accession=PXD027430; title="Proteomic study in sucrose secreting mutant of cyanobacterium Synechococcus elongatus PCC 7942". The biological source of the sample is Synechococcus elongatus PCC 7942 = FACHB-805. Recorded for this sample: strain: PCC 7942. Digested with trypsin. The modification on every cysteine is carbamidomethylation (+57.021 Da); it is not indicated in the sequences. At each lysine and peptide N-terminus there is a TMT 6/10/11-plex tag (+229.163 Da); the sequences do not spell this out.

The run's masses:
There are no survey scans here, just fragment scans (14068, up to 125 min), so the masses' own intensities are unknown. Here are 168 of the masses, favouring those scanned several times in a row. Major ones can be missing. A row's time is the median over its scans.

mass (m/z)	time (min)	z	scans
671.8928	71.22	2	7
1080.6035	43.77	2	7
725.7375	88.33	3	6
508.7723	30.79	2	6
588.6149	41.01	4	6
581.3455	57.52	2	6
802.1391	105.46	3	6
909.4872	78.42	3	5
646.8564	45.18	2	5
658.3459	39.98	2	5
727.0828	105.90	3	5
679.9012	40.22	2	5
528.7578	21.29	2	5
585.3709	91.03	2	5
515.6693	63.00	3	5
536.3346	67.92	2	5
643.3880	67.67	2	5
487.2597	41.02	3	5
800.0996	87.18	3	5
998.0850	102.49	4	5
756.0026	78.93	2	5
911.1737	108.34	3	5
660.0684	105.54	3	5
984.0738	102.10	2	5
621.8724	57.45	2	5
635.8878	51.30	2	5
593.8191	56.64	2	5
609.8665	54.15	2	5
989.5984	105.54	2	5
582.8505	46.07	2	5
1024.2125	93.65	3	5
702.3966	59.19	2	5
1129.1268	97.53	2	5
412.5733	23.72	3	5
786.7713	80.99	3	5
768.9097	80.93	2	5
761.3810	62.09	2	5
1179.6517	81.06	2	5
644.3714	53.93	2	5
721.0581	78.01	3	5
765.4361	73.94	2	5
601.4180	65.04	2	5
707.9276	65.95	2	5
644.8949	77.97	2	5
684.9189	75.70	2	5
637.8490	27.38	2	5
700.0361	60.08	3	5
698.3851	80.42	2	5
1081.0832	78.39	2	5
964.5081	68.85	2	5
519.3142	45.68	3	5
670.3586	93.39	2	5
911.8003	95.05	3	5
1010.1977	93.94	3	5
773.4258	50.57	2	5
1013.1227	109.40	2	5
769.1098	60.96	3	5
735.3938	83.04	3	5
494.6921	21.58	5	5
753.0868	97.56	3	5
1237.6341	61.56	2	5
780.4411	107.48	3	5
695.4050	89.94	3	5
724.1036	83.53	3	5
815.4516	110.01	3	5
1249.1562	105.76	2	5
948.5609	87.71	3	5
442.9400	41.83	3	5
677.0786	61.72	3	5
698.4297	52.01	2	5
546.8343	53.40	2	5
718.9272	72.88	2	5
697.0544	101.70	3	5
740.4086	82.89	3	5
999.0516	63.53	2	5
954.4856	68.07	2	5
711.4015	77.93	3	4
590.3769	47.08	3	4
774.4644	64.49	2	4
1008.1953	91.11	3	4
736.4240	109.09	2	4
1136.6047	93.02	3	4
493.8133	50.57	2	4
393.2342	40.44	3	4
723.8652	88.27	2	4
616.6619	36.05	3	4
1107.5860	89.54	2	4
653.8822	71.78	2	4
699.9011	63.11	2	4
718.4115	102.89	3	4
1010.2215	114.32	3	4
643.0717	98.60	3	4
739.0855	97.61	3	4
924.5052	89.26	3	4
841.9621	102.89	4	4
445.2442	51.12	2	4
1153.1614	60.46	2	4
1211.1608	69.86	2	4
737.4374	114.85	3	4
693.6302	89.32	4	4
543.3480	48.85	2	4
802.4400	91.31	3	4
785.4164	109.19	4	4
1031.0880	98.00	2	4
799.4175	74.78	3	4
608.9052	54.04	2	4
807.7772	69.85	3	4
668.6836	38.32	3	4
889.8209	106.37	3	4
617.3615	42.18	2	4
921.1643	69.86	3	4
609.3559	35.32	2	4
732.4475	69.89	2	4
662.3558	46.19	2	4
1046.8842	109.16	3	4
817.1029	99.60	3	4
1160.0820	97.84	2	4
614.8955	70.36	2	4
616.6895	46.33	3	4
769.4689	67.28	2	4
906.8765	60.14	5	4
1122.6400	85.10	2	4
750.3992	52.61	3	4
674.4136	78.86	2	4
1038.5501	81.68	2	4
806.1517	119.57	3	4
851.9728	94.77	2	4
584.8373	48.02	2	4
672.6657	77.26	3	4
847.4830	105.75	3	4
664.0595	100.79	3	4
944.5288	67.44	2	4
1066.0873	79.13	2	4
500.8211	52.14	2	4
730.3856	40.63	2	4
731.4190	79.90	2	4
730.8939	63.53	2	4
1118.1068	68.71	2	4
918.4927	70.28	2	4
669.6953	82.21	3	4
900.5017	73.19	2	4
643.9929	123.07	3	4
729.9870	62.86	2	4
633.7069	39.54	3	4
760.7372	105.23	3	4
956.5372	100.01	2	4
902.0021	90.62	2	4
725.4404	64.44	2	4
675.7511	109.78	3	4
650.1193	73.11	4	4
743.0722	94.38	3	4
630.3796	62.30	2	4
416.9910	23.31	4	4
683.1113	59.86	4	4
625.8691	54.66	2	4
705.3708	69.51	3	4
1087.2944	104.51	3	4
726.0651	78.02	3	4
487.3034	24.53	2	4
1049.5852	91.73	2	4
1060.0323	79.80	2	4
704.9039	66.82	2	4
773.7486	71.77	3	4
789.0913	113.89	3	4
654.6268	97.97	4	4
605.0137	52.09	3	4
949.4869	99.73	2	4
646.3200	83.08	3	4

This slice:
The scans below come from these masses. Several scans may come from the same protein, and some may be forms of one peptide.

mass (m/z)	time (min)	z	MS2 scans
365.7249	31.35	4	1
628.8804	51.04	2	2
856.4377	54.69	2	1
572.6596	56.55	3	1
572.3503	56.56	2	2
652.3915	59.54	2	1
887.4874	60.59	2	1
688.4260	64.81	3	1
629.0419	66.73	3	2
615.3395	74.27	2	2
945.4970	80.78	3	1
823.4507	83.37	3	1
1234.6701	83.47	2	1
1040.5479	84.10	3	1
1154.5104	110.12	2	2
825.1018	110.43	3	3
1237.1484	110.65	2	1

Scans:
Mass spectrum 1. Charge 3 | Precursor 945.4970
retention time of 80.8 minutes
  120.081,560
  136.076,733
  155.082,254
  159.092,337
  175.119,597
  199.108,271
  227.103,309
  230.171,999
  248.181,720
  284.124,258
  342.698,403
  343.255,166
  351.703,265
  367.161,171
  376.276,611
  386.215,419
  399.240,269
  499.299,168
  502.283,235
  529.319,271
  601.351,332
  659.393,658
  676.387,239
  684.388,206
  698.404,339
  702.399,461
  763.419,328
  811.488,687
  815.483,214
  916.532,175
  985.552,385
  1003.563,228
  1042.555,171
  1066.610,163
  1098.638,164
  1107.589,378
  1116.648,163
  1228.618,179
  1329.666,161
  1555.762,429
Putative IDs: {"SGQVTLTSLYPETGEATEEILGPGR": 0.99}
From: Cyclic nucleotide-binding domain (cNMP-BD) protein (Synpcc7942_0235, Q31RQ2)
Fragment assignments:
y1 175.12
y4 386.22
y5 499.30
y10 1042.56
y12 1228.62
y13 1329.67
y15 1555.76
b3 502.28
b4 601.35
b5 702.40
b6 815.48
b7 916.53
b8 1003.56
b9 1116.65
b5-H2O 684.39
b8-H2O 985.55
b9-H2O 1098.64
Imm-Y 136.08
intact tag 230.17

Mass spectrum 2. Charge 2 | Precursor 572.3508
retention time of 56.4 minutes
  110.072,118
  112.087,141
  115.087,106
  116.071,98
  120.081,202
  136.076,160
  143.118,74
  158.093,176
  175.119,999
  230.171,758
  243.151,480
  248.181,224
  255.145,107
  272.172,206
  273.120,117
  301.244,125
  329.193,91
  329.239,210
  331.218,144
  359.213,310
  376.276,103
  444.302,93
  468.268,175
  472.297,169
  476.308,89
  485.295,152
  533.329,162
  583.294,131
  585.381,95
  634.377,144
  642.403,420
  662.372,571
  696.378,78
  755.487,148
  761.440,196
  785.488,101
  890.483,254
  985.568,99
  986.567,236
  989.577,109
Putative IDs: {"EILGIVDR": 0.99}
From: FHA domain containing protein (Synpcc7942_2050, Q31LI9)
Fragment assignments:
y1 175.12
y7 785.49
b1 359.21
b2 472.30
b3 585.38
b4 642.40
b5 755.49
y1-NH3 158.09
y2-NH3 273.12
a1 331.22
a2 444.30
Imm-R-NH3 112.09
intact tag 230.17
Further peaks fit a co-eluting peptide: VFGEVELIDGRPR (3+, m/z 572.66): y2 272.17, b2 476.31, y4 485.30, b3 533.33, b4 662.37, b5 761.44, b6 890.48

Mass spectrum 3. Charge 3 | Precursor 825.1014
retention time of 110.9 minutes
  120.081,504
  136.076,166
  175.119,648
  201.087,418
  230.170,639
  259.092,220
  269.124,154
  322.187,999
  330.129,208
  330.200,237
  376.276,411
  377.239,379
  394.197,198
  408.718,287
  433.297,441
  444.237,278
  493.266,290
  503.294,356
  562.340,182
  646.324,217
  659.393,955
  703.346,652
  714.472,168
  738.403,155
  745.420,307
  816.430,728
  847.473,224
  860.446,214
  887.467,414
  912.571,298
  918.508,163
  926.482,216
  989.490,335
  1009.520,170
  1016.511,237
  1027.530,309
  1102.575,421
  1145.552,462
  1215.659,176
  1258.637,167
Putative IDs: {"TEADGIAEELIIEDLESLQR": 0.99}
From: Ribonuclease, Rne/Rng family (Synpcc7942_0878, Q31PW1)
Fragment assignments:
y1 175.12
y4 503.29
y6 745.42
y7 860.45
y8 989.49
y9 1102.58
y10 1215.66
b4 646.32
b5 703.35
b6 816.43
b7 887.47
b8 1016.51
b9 1145.55
b10 1258.64
AEE internal 330.13
intact tag 230.17
Further peaks fit a co-eluting peptide: FPYTTSTPGNNFASTPEGK (3+, m/z 825.42): y1 376.28, y2 433.30, y3 562.34, y4 659.39, b4 738.40, y6 847.47, y7 918.51, b6 926.48, b7 1027.53

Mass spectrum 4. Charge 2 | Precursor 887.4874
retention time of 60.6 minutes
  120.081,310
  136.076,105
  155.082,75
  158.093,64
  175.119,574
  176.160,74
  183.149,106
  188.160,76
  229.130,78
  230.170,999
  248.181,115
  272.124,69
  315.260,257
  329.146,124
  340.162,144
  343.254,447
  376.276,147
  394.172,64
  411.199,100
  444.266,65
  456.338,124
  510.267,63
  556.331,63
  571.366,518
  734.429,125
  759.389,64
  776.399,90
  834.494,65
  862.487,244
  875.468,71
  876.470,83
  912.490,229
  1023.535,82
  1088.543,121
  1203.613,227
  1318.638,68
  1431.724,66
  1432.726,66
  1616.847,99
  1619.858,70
Putative IDs: {"LIDYQPGGQAVLDR": 0.90}
From: FHA domain containing protein (Synpcc7942_2050, Q31LI9)
Fragment assignments:
y1 175.12
y9 912.49
y11 1203.61
y12 1318.64
y13 1431.72
b1 343.25
b2 456.34
b3 571.37
b4 734.43
b5 862.49
y1-NH3 158.09
a1 315.26
a5 834.49
PG internal 155.08
QPGG internal 340.16
PGGQA internal 411.20
PGGQAV internal 510.27
Imm-Y 136.08
intact tag 230.17
y13 isotope 1432.73

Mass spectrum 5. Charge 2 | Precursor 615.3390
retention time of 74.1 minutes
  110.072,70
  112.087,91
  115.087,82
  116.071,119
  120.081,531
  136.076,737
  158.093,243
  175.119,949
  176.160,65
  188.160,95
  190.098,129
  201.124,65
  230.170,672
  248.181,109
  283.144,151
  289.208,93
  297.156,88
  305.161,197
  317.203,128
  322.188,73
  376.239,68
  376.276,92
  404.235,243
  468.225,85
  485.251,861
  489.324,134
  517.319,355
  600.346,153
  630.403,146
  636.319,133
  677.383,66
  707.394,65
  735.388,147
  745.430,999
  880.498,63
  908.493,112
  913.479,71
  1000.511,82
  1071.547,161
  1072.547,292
Putative IDs: {"SSILDYFR": 0.99}
From: Ribonuclease, Rne/Rng family (Synpcc7942_0878, Q31PW1)
Fragment assignments:
y1 175.12
y2 322.19
y3 485.25
y7 913.48
b1 317.20
b2 404.24
b3 517.32
b4 630.40
b5 745.43
b6 908.49
y1-NH3 158.09
y2-NH3 305.16
y3-NH3 468.23
a1 289.21
a2 376.24
a3 489.32
a6 880.50
SI internal 201.12
Imm-R-NH3 112.09
Imm-F 120.08
Imm-Y 136.08
intact tag 230.17

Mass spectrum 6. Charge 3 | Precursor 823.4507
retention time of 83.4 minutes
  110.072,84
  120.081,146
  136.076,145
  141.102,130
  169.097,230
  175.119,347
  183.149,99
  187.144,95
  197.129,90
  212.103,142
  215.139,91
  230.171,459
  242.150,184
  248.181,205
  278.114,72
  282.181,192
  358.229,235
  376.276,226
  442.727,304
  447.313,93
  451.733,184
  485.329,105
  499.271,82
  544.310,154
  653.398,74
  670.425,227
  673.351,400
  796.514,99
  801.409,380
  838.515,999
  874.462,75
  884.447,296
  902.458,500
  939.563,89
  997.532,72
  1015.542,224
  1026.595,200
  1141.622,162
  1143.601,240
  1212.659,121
Putative IDs: {"QWEQTLQLADSTPAPALLTR": 0.99}
From: Ribonuclease, Rne/Rng family (Synpcc7942_0878, Q31PW1)
Fragment assignments:
y1 175.12
y6 670.43
y8 838.52
y9 939.56
y10 1026.60
y11 1141.62
y12 1212.66
b1 358.23
b2 544.31
b3 673.35
b4 801.41
b5 902.46
b6 1015.54
b7 1143.60
y6-NH3 653.40
b5-H2O 884.45
b6-H2O 997.53
a5 874.46
PA-CO internal 141.10
PA internal 169.10
TL-CO internal 187.14
TL-H2O internal 197.13
TL internal 215.14
LQ internal 242.15
PAL internal 282.18
intact tag 230.17

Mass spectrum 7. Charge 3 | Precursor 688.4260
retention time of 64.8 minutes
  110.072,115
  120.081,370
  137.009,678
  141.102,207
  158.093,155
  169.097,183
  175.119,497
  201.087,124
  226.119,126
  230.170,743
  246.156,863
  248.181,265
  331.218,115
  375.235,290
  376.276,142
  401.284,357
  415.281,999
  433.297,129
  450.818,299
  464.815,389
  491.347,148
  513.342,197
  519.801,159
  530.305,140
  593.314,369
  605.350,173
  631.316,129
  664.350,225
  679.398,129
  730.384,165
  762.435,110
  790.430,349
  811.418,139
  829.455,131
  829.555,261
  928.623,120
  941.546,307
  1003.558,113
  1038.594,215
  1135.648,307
Putative IDs: {"LKEVPPPALVADLSR": 0.90}
From: FHA domain containing protein (Synpcc7942_2050, Q31LI9)
Fragment assignments:
y1 175.12
y3 375.24
y9 941.55
y10 1038.59
y10 2+ 519.80
y11 1135.65
b3 829.56
b3 2+ 415.28
b4 928.62
b4 2+ 464.82
b5 2+ 513.34
y1-NH3 158.09
intact tag 230.17

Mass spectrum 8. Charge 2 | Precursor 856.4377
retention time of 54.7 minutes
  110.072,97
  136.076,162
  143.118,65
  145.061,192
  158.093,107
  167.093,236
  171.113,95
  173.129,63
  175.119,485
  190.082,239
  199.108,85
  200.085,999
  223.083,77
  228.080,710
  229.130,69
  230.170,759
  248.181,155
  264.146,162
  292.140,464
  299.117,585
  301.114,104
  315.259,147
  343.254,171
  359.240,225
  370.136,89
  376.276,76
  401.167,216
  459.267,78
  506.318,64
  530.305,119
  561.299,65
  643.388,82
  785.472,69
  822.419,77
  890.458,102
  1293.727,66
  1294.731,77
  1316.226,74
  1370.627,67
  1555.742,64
Putative IDs: {"IYSNDSLESDLAR": 0.99}
From: Cyclic nucleotide-binding domain (cNMP-BD) protein (Synpcc7942_0235, Q31RQ2)
Fragment assignments:
y1 175.12
y3 359.24
y5 561.30
y8 890.46
b1 343.25
b2 506.32
b5 822.42
y1-NH3 158.09
y2-NH3 229.13
a1 315.26
Imm-Y 136.08
intact tag 230.17

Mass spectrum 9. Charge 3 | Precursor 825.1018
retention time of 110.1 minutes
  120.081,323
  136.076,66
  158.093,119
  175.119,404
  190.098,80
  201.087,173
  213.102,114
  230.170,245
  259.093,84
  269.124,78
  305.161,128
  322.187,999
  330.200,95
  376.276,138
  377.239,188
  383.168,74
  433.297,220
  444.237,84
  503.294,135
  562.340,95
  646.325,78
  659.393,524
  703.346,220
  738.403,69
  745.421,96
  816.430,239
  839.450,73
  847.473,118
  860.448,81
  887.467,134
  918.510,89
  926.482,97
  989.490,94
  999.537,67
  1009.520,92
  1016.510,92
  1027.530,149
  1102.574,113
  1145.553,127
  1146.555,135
Same precursor as scan 3. The peaks in common include scan 3's b8, b9, y1, y4, y6, y7, y8 and y9.
Putative IDs: {"TEADGIAEELIIEDLESLQR": 0.99}
From: Ribonuclease, Rne/Rng family (Synpcc7942_0878, Q31PW1)
Fragment assignments:
y1 175.12
y4 503.29
y6 745.42
y7 860.45
y8 989.49
y9 1102.57
b4 646.33
b5 703.35
b6 816.43
b7 887.47
b8 1016.51
b9 1145.55
y1-NH3 158.09
intact tag 230.17
b9 isotope 1146.56
Further peaks fit a co-eluting peptide: FPYTTSTPGNNFASTPEGK (3+, m/z 825.43): y1 376.28, y2 433.30, y3 562.34, y4 659.39, b4 738.40, b5 839.45, y6 847.47, y7 918.51, b6 926.48, b7 1027.53

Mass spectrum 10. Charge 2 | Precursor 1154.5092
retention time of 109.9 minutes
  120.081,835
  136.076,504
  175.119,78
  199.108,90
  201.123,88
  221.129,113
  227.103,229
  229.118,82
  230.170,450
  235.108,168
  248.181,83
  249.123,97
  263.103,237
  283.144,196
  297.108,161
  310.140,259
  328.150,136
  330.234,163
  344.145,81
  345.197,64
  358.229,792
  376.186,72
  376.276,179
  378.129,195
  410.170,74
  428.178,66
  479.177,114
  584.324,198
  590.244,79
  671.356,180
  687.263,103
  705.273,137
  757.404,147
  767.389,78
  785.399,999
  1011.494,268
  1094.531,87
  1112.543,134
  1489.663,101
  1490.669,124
Putative IDs: {"QPESNPETFDDLFDFYD": 0.99}
From: FHA domain containing protein (Synpcc7942_2050, Q31LI9)
Fragment assignments:
y2 297.11
b1 358.23
b3 584.32
b4 671.36
b5 785.40
b7 1011.49
b8 1112.54
b11 1489.66
b5-H2O 767.39
b8-H2O 1094.53
a1 330.23
a5 757.40
PE-CO internal 199.11
DL-CO internal 201.12
TF-CO internal 221.13
PE internal 227.10
DL internal 229.12
FD-CO internal 235.11
TF internal 249.12
FD internal 263.10
PET-H2O internal 310.14
PET internal 328.15
DDL internal 344.15
DLF internal 376.19
FDD internal 378.13
FDF internal 410.17
PESN internal 428.18
TFDD internal 479.18
PETFD internal 590.24
PETFDD internal 705.27
Imm-F 120.08
Imm-Y 136.08
intact tag 230.17
b11 isotope 1490.67

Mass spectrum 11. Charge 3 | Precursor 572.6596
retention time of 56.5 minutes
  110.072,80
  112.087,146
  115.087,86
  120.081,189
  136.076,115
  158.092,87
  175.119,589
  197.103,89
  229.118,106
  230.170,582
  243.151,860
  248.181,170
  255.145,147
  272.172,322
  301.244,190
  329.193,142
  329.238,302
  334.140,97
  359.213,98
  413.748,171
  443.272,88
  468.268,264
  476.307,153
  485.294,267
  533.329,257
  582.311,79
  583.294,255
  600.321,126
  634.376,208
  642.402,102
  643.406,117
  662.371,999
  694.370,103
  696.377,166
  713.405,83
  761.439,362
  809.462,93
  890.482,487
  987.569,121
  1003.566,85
Putative IDs: {"VFGEVELIDGRPR": 0.99}
From: Cyclic nucleotide-binding domain (cNMP-BD) protein (Synpcc7942_0235, Q31RQ2)
Fragment assignments:
y1 175.12
y2 272.17
y4 485.29
y4 2+ 243.15
y5 600.32
y6 713.41
y7 2+ 413.75
y12 2+ 694.37
b1 329.24
b2 476.31
b3 533.33
b4 662.37
b5 761.44
b6 890.48
b7 1003.57
y1-NH3 158.09
y2-NH3 255.15
y4-NH3 468.27
y5-H2O 582.31
y5-NH3 583.29
y6-NH3 696.38
y7-NH3 809.46
a1 301.24
a4 634.38
EV internal 229.12
FGE internal 334.14
Imm-R-NH3 112.09
Imm-F 120.08
intact tag 230.17

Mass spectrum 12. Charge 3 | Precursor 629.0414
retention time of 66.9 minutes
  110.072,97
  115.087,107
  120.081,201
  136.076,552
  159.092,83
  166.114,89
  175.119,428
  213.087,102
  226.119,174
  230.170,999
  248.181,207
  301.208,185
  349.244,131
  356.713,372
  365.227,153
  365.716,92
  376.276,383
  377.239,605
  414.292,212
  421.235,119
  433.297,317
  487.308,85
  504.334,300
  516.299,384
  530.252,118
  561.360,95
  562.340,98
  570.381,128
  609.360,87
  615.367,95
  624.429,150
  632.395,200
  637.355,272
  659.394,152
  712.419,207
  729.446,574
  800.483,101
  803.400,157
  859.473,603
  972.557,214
Putative IDs: {"SAGAITELLAPQQK": 0.98}
From: Ribonuclease, Rne/Rng family (Synpcc7942_0878, Q31PW1)
Fragment assignments:
y1 376.28
y2 504.33
y3 632.40
y4 729.45
y4 2+ 365.23
y5 800.48
b4 516.30
b7 859.47
b8 972.56
y2-NH3 487.31
y3-NH3 615.37
y4-NH3 2+ 356.71
b6-H2O 712.42
intact tag 230.17

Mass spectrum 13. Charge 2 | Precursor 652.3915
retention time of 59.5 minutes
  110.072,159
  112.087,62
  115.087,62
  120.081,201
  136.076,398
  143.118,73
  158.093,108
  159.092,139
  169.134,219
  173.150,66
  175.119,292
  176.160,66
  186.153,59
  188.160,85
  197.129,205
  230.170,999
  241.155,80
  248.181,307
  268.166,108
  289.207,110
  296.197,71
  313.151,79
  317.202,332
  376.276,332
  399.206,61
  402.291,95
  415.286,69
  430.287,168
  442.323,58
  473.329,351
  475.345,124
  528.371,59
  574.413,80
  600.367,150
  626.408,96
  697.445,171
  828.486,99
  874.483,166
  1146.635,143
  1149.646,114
Putative IDs: {"SVFDHLK": 0.85}
From: Cyclic nucleotide-binding domain (cNMP-BD) protein (Synpcc7942_0235, Q31RQ2)
Fragment assignments:
y1 376.28
y3 626.41
b1 317.20
b5-H2O 2+ 399.21
a1 289.21
Imm-H 110.07
Imm-F 120.08
intact tag 230.17

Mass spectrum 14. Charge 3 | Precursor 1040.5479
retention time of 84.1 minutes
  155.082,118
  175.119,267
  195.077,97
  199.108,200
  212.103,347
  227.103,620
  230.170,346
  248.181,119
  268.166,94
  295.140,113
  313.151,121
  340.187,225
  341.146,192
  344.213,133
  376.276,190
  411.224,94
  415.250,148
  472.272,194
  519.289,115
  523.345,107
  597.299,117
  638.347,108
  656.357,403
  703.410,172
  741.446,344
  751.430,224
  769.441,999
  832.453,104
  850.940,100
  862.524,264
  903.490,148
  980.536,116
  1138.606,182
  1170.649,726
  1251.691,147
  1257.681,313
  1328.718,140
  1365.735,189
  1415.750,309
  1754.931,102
Putative IDs: {"NAGPSLPNTGINPEISASPGLAEALAATTR": 0.90}
From: Ribonuclease, Rne/Rng family (Synpcc7942_0878, Q31PW1)
Fragment assignments:
y1 175.12
y5 519.29
y7 703.41
y8 832.45
y9 903.49
y12 1170.65
y13 1257.68
y14 1328.72
y15 1415.75
y18 1754.93
b1 344.21
b2 415.25
b3 472.27
b5 656.36
b6 769.44
b8 980.54
b10 1138.61
b11 1251.69
b12 1365.74
b5-H2O 638.35
b6-H2O 751.43
a6 741.45
GP internal 155.08
PE-CO internal 199.11
PN internal 212.10
PE internal 227.10
PGL internal 268.17
PNT-H2O internal 295.14
PNT internal 313.15
PEI internal 340.19
NPE internal 341.15
PNTGIN internal 597.30
intact tag 230.17

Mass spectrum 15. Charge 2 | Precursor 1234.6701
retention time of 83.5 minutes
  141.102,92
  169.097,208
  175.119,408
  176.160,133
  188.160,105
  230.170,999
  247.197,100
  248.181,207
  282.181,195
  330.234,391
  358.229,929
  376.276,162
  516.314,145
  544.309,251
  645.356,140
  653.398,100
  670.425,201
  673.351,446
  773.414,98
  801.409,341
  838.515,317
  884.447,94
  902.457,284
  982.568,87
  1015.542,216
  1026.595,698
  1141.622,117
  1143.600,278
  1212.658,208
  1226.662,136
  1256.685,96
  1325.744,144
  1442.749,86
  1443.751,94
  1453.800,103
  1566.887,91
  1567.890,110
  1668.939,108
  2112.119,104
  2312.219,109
Same neutral mass as scan 6, in a different charge state and at about the same time. Shared peaks include scan 6's b6, b7, y1, y6, y8, y10, y11 and y12.
Putative IDs: {"QWEQTLQLADSTPAPALLTR": 0.99}
From: Ribonuclease, Rne/Rng family (Synpcc7942_0878, Q31PW1)
Fragment assignments:
y1 175.12
y6 670.43
y8 838.52
y10 1026.60
y11 1141.62
y12 1212.66
y13 1325.74
y14 1453.80
y15 1566.89
b1 358.23
b2 544.31
b3 673.35
b4 801.41
b5 902.46
b6 1015.54
b7 1143.60
b8 1256.69
b10 1442.75
y6-NH3 653.40
b5-H2O 884.45
a1 330.23
a2 516.31
a3 645.36
a4 773.41
PA-CO internal 141.10
PA internal 169.10
PAL internal 282.18
intact tag 230.17
b10 isotope 1443.75
y15 isotope 1567.89

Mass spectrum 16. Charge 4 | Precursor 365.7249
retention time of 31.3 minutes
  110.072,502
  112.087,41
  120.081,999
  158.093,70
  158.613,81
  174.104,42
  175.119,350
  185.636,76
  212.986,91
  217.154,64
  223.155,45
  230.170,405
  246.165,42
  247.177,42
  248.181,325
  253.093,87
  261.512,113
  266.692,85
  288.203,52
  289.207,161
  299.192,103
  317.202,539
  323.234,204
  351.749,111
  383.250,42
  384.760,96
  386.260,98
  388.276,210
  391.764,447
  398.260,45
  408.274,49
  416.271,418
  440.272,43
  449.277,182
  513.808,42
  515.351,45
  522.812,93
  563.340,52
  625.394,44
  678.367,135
Putative IDs: {"SVFDHLKR": 0.99}
From: Cyclic nucleotide-binding domain (cNMP-BD) protein (Synpcc7942_0235, Q31RQ2)
Fragment assignments:
y1 175.12
y2 2+ 266.69
y3 2+ 323.23
y4 2+ 391.76
y4 3+ 261.51
y5 2+ 449.28
y6 2+ 522.81
b1 317.20
b2 416.27
b3 563.34
b4 678.37
y1-NH3 158.09
y2-NH3 515.35
y4-NH3 2+ 383.25
y5-H2O 2+ 440.27
y6-H2O 2+ 513.81
b2-H2O 398.26
a1 289.21
a2 388.28
DH internal 253.09
Imm-H 110.07
Imm-R-NH3 112.09
Imm-F 120.08
intact tag 230.17

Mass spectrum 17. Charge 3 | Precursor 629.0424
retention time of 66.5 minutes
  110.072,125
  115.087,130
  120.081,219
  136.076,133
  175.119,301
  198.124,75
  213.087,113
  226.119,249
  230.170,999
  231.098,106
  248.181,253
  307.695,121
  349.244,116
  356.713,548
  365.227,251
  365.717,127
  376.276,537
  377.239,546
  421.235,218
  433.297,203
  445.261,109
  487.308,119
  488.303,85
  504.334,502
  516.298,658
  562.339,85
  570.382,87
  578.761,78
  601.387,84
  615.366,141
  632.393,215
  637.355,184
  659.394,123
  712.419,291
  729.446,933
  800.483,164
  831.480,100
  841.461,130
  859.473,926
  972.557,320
The same precursor as scan 12 and at about the same time. Recurring here: scan 12's b7, b8, y1, y2, y3, y4, y4 2+ and y5.
Putative IDs: {"SAGAITELLAPQQK": 0.99}
From: Ribonuclease, Rne/Rng family (Synpcc7942_0878, Q31PW1)
Fragment assignments:
y1 376.28
y2 504.33
y3 632.39
y4 729.45
y4 2+ 365.23
y5 800.48
b3 445.26
b4 516.30
b7 859.47
b8 972.56
y2-NH3 487.31
y3-NH3 615.37
y4-NH3 2+ 356.71
b6-H2O 712.42
b7-H2O 841.46
a4 488.30
a7 831.48
PQ-CO internal 198.12
TE-H2O internal 213.09
PQ internal 226.12
TE internal 231.10
intact tag 230.17

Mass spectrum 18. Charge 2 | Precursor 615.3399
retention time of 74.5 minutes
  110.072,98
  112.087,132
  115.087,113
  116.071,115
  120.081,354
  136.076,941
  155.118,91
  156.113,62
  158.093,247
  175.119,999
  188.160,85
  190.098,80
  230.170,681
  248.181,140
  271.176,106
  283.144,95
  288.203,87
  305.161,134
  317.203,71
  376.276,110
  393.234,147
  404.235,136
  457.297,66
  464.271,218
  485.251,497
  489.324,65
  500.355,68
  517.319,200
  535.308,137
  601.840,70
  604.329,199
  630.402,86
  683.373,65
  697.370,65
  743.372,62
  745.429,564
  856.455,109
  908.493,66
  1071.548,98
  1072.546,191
The same precursor as scan 5 and at about the same time. Shared peaks include that scan's b1, b2, b3, b4, b5, b6, y1 and y3.
Putative IDs: {"SSILDYFR": 0.99}
From: Ribonuclease, Rne/Rng family (Synpcc7942_0878, Q31PW1)
Fragment assignments:
y1 175.12
y3 485.25
b1 317.20
b2 404.24
b3 517.32
b4 630.40
b5 745.43
b6 908.49
y1-NH3 158.09
y2-NH3 305.16
a3 489.32
Imm-R-NH3 112.09
Imm-F 120.08
Imm-Y 136.08
intact tag 230.17

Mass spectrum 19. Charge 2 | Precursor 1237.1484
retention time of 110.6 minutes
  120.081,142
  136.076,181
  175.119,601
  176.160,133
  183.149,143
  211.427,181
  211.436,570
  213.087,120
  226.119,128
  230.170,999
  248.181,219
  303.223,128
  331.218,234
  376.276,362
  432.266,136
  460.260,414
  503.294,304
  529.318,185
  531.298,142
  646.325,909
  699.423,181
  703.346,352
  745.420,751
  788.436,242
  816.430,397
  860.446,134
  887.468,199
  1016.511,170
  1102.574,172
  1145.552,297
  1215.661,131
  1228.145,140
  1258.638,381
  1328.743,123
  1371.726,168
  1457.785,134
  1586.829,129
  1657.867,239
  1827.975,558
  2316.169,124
Same neutral mass as scan 3, in a different charge state and at about the same time. Recurring here: that scan's b9, b10, y1, y4, y6, y7, y9 and y10.
Putative IDs: {"TEADGIAEELIIEDLESLQR": 0.99}
From: Ribonuclease, Rne/Rng family (Synpcc7942_0878, Q31PW1)
Fragment assignments:
y1 175.12
y4 503.29
y6 745.42
y7 860.45
y9 1102.57
y10 1215.66
y11 1328.74
y12 1457.79
y13 1586.83
y14 1657.87
y16 1827.98
b1 331.22
b2 460.26
b3 531.30
b4 646.33
b5 703.35
b6 816.43
b7 887.47
b8 1016.51
b9 1145.55
b10 1258.64
b11 1371.73
a1 303.22
a2 432.27
a6 788.44
parent-H2O 2+ 1228.15
intact tag 230.17

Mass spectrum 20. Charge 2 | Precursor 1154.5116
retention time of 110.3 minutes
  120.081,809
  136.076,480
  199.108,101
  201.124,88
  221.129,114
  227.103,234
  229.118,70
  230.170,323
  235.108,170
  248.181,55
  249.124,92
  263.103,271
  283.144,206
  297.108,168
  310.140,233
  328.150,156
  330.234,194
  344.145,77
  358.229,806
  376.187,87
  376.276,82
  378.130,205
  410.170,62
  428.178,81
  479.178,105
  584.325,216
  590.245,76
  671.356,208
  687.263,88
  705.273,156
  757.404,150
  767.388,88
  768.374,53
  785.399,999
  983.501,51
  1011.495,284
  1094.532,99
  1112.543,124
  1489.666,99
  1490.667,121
The same precursor as scan 10 and at about the same time. The peaks in common include scan 10's b1, b3, b4, b5, b7, b8, b11 and y2.
Putative IDs: {"QPESNPETFDDLFDFYD": 0.99}
From: FHA domain containing protein (Synpcc7942_2050, Q31LI9)
Fragment assignments:
y2 297.11
b1 358.23
b3 584.33
b4 671.36
b5 785.40
b7 1011.50
b8 1112.54
b11 1489.67
b5-H2O 767.39
b5-NH3 768.37
b8-H2O 1094.53
a1 330.23
a5 757.40
a7 983.50
PE-CO internal 199.11
DL-CO internal 201.12
TF-CO internal 221.13
PE internal 227.10
DL internal 229.12
FD-CO internal 235.11
TF internal 249.12
FD internal 263.10
PET-H2O internal 310.14
PET internal 328.15
DDL internal 344.15
DLF internal 376.19
FDD internal 378.13
FDF internal 410.17
PESN internal 428.18
TFDD internal 479.18
PETFD internal 590.25
PETFDD internal 705.27
Imm-F 120.08
Imm-Y 136.08
intact tag 230.17
b11 isotope 1490.67

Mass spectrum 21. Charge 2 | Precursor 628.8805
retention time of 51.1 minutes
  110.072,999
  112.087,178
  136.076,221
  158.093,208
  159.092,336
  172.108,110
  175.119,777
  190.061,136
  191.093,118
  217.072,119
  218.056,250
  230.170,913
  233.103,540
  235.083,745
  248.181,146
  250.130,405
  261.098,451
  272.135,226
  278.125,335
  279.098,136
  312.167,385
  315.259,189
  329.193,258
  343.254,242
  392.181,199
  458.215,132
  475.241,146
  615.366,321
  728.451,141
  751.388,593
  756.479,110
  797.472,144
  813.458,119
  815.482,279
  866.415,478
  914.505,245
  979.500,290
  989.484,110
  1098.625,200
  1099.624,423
Putative IDs: {"LTGNISLPGR": 0.99}
From: Ribonuclease, Rne/Rng family (Synpcc7942_0878, Q31PW1)
Fragment assignments:
y1 175.12
y3 329.19
y8 813.46
y9 914.51
b1 343.25
b4 615.37
b5 728.45
b6 815.48
y1-NH3 158.09
y3-NH3 312.17
b6-H2O 797.47
a1 315.26
Imm-R-NH3 112.09
intact tag 230.17

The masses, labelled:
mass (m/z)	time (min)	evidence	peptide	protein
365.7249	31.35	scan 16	SVFDHLKR	Cyclic nucleotide-binding domain (cNMP-BD) protein (Q31RQ2)
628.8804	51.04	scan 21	LTGNISLPGR	Ribonuclease, Rne/Rng family (Q31PW1)
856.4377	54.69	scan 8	IYSNDSLESDLAR	Cyclic nucleotide-binding domain (cNMP-BD) protein (Q31RQ2)
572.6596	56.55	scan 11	VFGEVELIDGRPR	Cyclic nucleotide-binding domain (cNMP-BD) protein (Q31RQ2)
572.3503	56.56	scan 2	EILGIVDR	FHA domain containing protein (Q31LI9)
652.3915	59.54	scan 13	SVFDHLK	Cyclic nucleotide-binding domain (cNMP-BD) protein (Q31RQ2)
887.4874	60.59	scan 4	LIDYQPGGQAVLDR	FHA domain containing protein (Q31LI9)
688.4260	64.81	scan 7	LKEVPPPALVADLSR	FHA domain containing protein (Q31LI9)
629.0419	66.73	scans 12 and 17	SAGAITELLAPQQK	Ribonuclease, Rne/Rng family (Q31PW1)
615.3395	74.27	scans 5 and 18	SSILDYFR	Ribonuclease, Rne/Rng family (Q31PW1)
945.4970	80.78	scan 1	SGQVTLTSLYPETGEATEEILGPGR	Cyclic nucleotide-binding domain (cNMP-BD) protein (Q31RQ2)
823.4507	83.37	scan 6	QWEQTLQLADSTPAPALLTR	Ribonuclease, Rne/Rng family (Q31PW1)
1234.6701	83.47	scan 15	QWEQTLQLADSTPAPALLTR	Ribonuclease, Rne/Rng family (Q31PW1)
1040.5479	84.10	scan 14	NAGPSLPNTGINPEISASPGLAEALAATTR	Ribonuclease, Rne/Rng family (Q31PW1)
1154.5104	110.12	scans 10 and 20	QPESNPETFDDLFDFYD	FHA domain containing protein (Q31LI9)
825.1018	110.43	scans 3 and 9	TEADGIAEELIIEDLESLQR	Ribonuclease, Rne/Rng family (Q31PW1)
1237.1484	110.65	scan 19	TEADGIAEELIIEDLESLQR	Ribonuclease, Rne/Rng family (Q31PW1)

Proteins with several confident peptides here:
- Scans 1, 8, 11, 13 and 16: 5 peptides of Cyclic nucleotide-binding domain (cNMP-BD) protein (Synpcc7942_0235, Q31RQ2). These scans cover residues 27-64 and 101-121 of its 171 residues.
- Scans 2, 4, 7, 10 and 20: 4 peptides of FHA domain containing protein (Synpcc7942_2050, Q31LI9). These scans cover residues 95-109, 320-333, 343-350 and 471-487 of its 487 residues.
- Scans 3, 5, 6, 9, 12, 14, 15, 17, 18, 19 and 21: 6 peptides of Ribonuclease, Rne/Rng family (Synpcc7942_0878, Q31PW1). These scans cover residues 132-145, 162-171, 215-254, 310-317 and 560-589 of its 808 residues.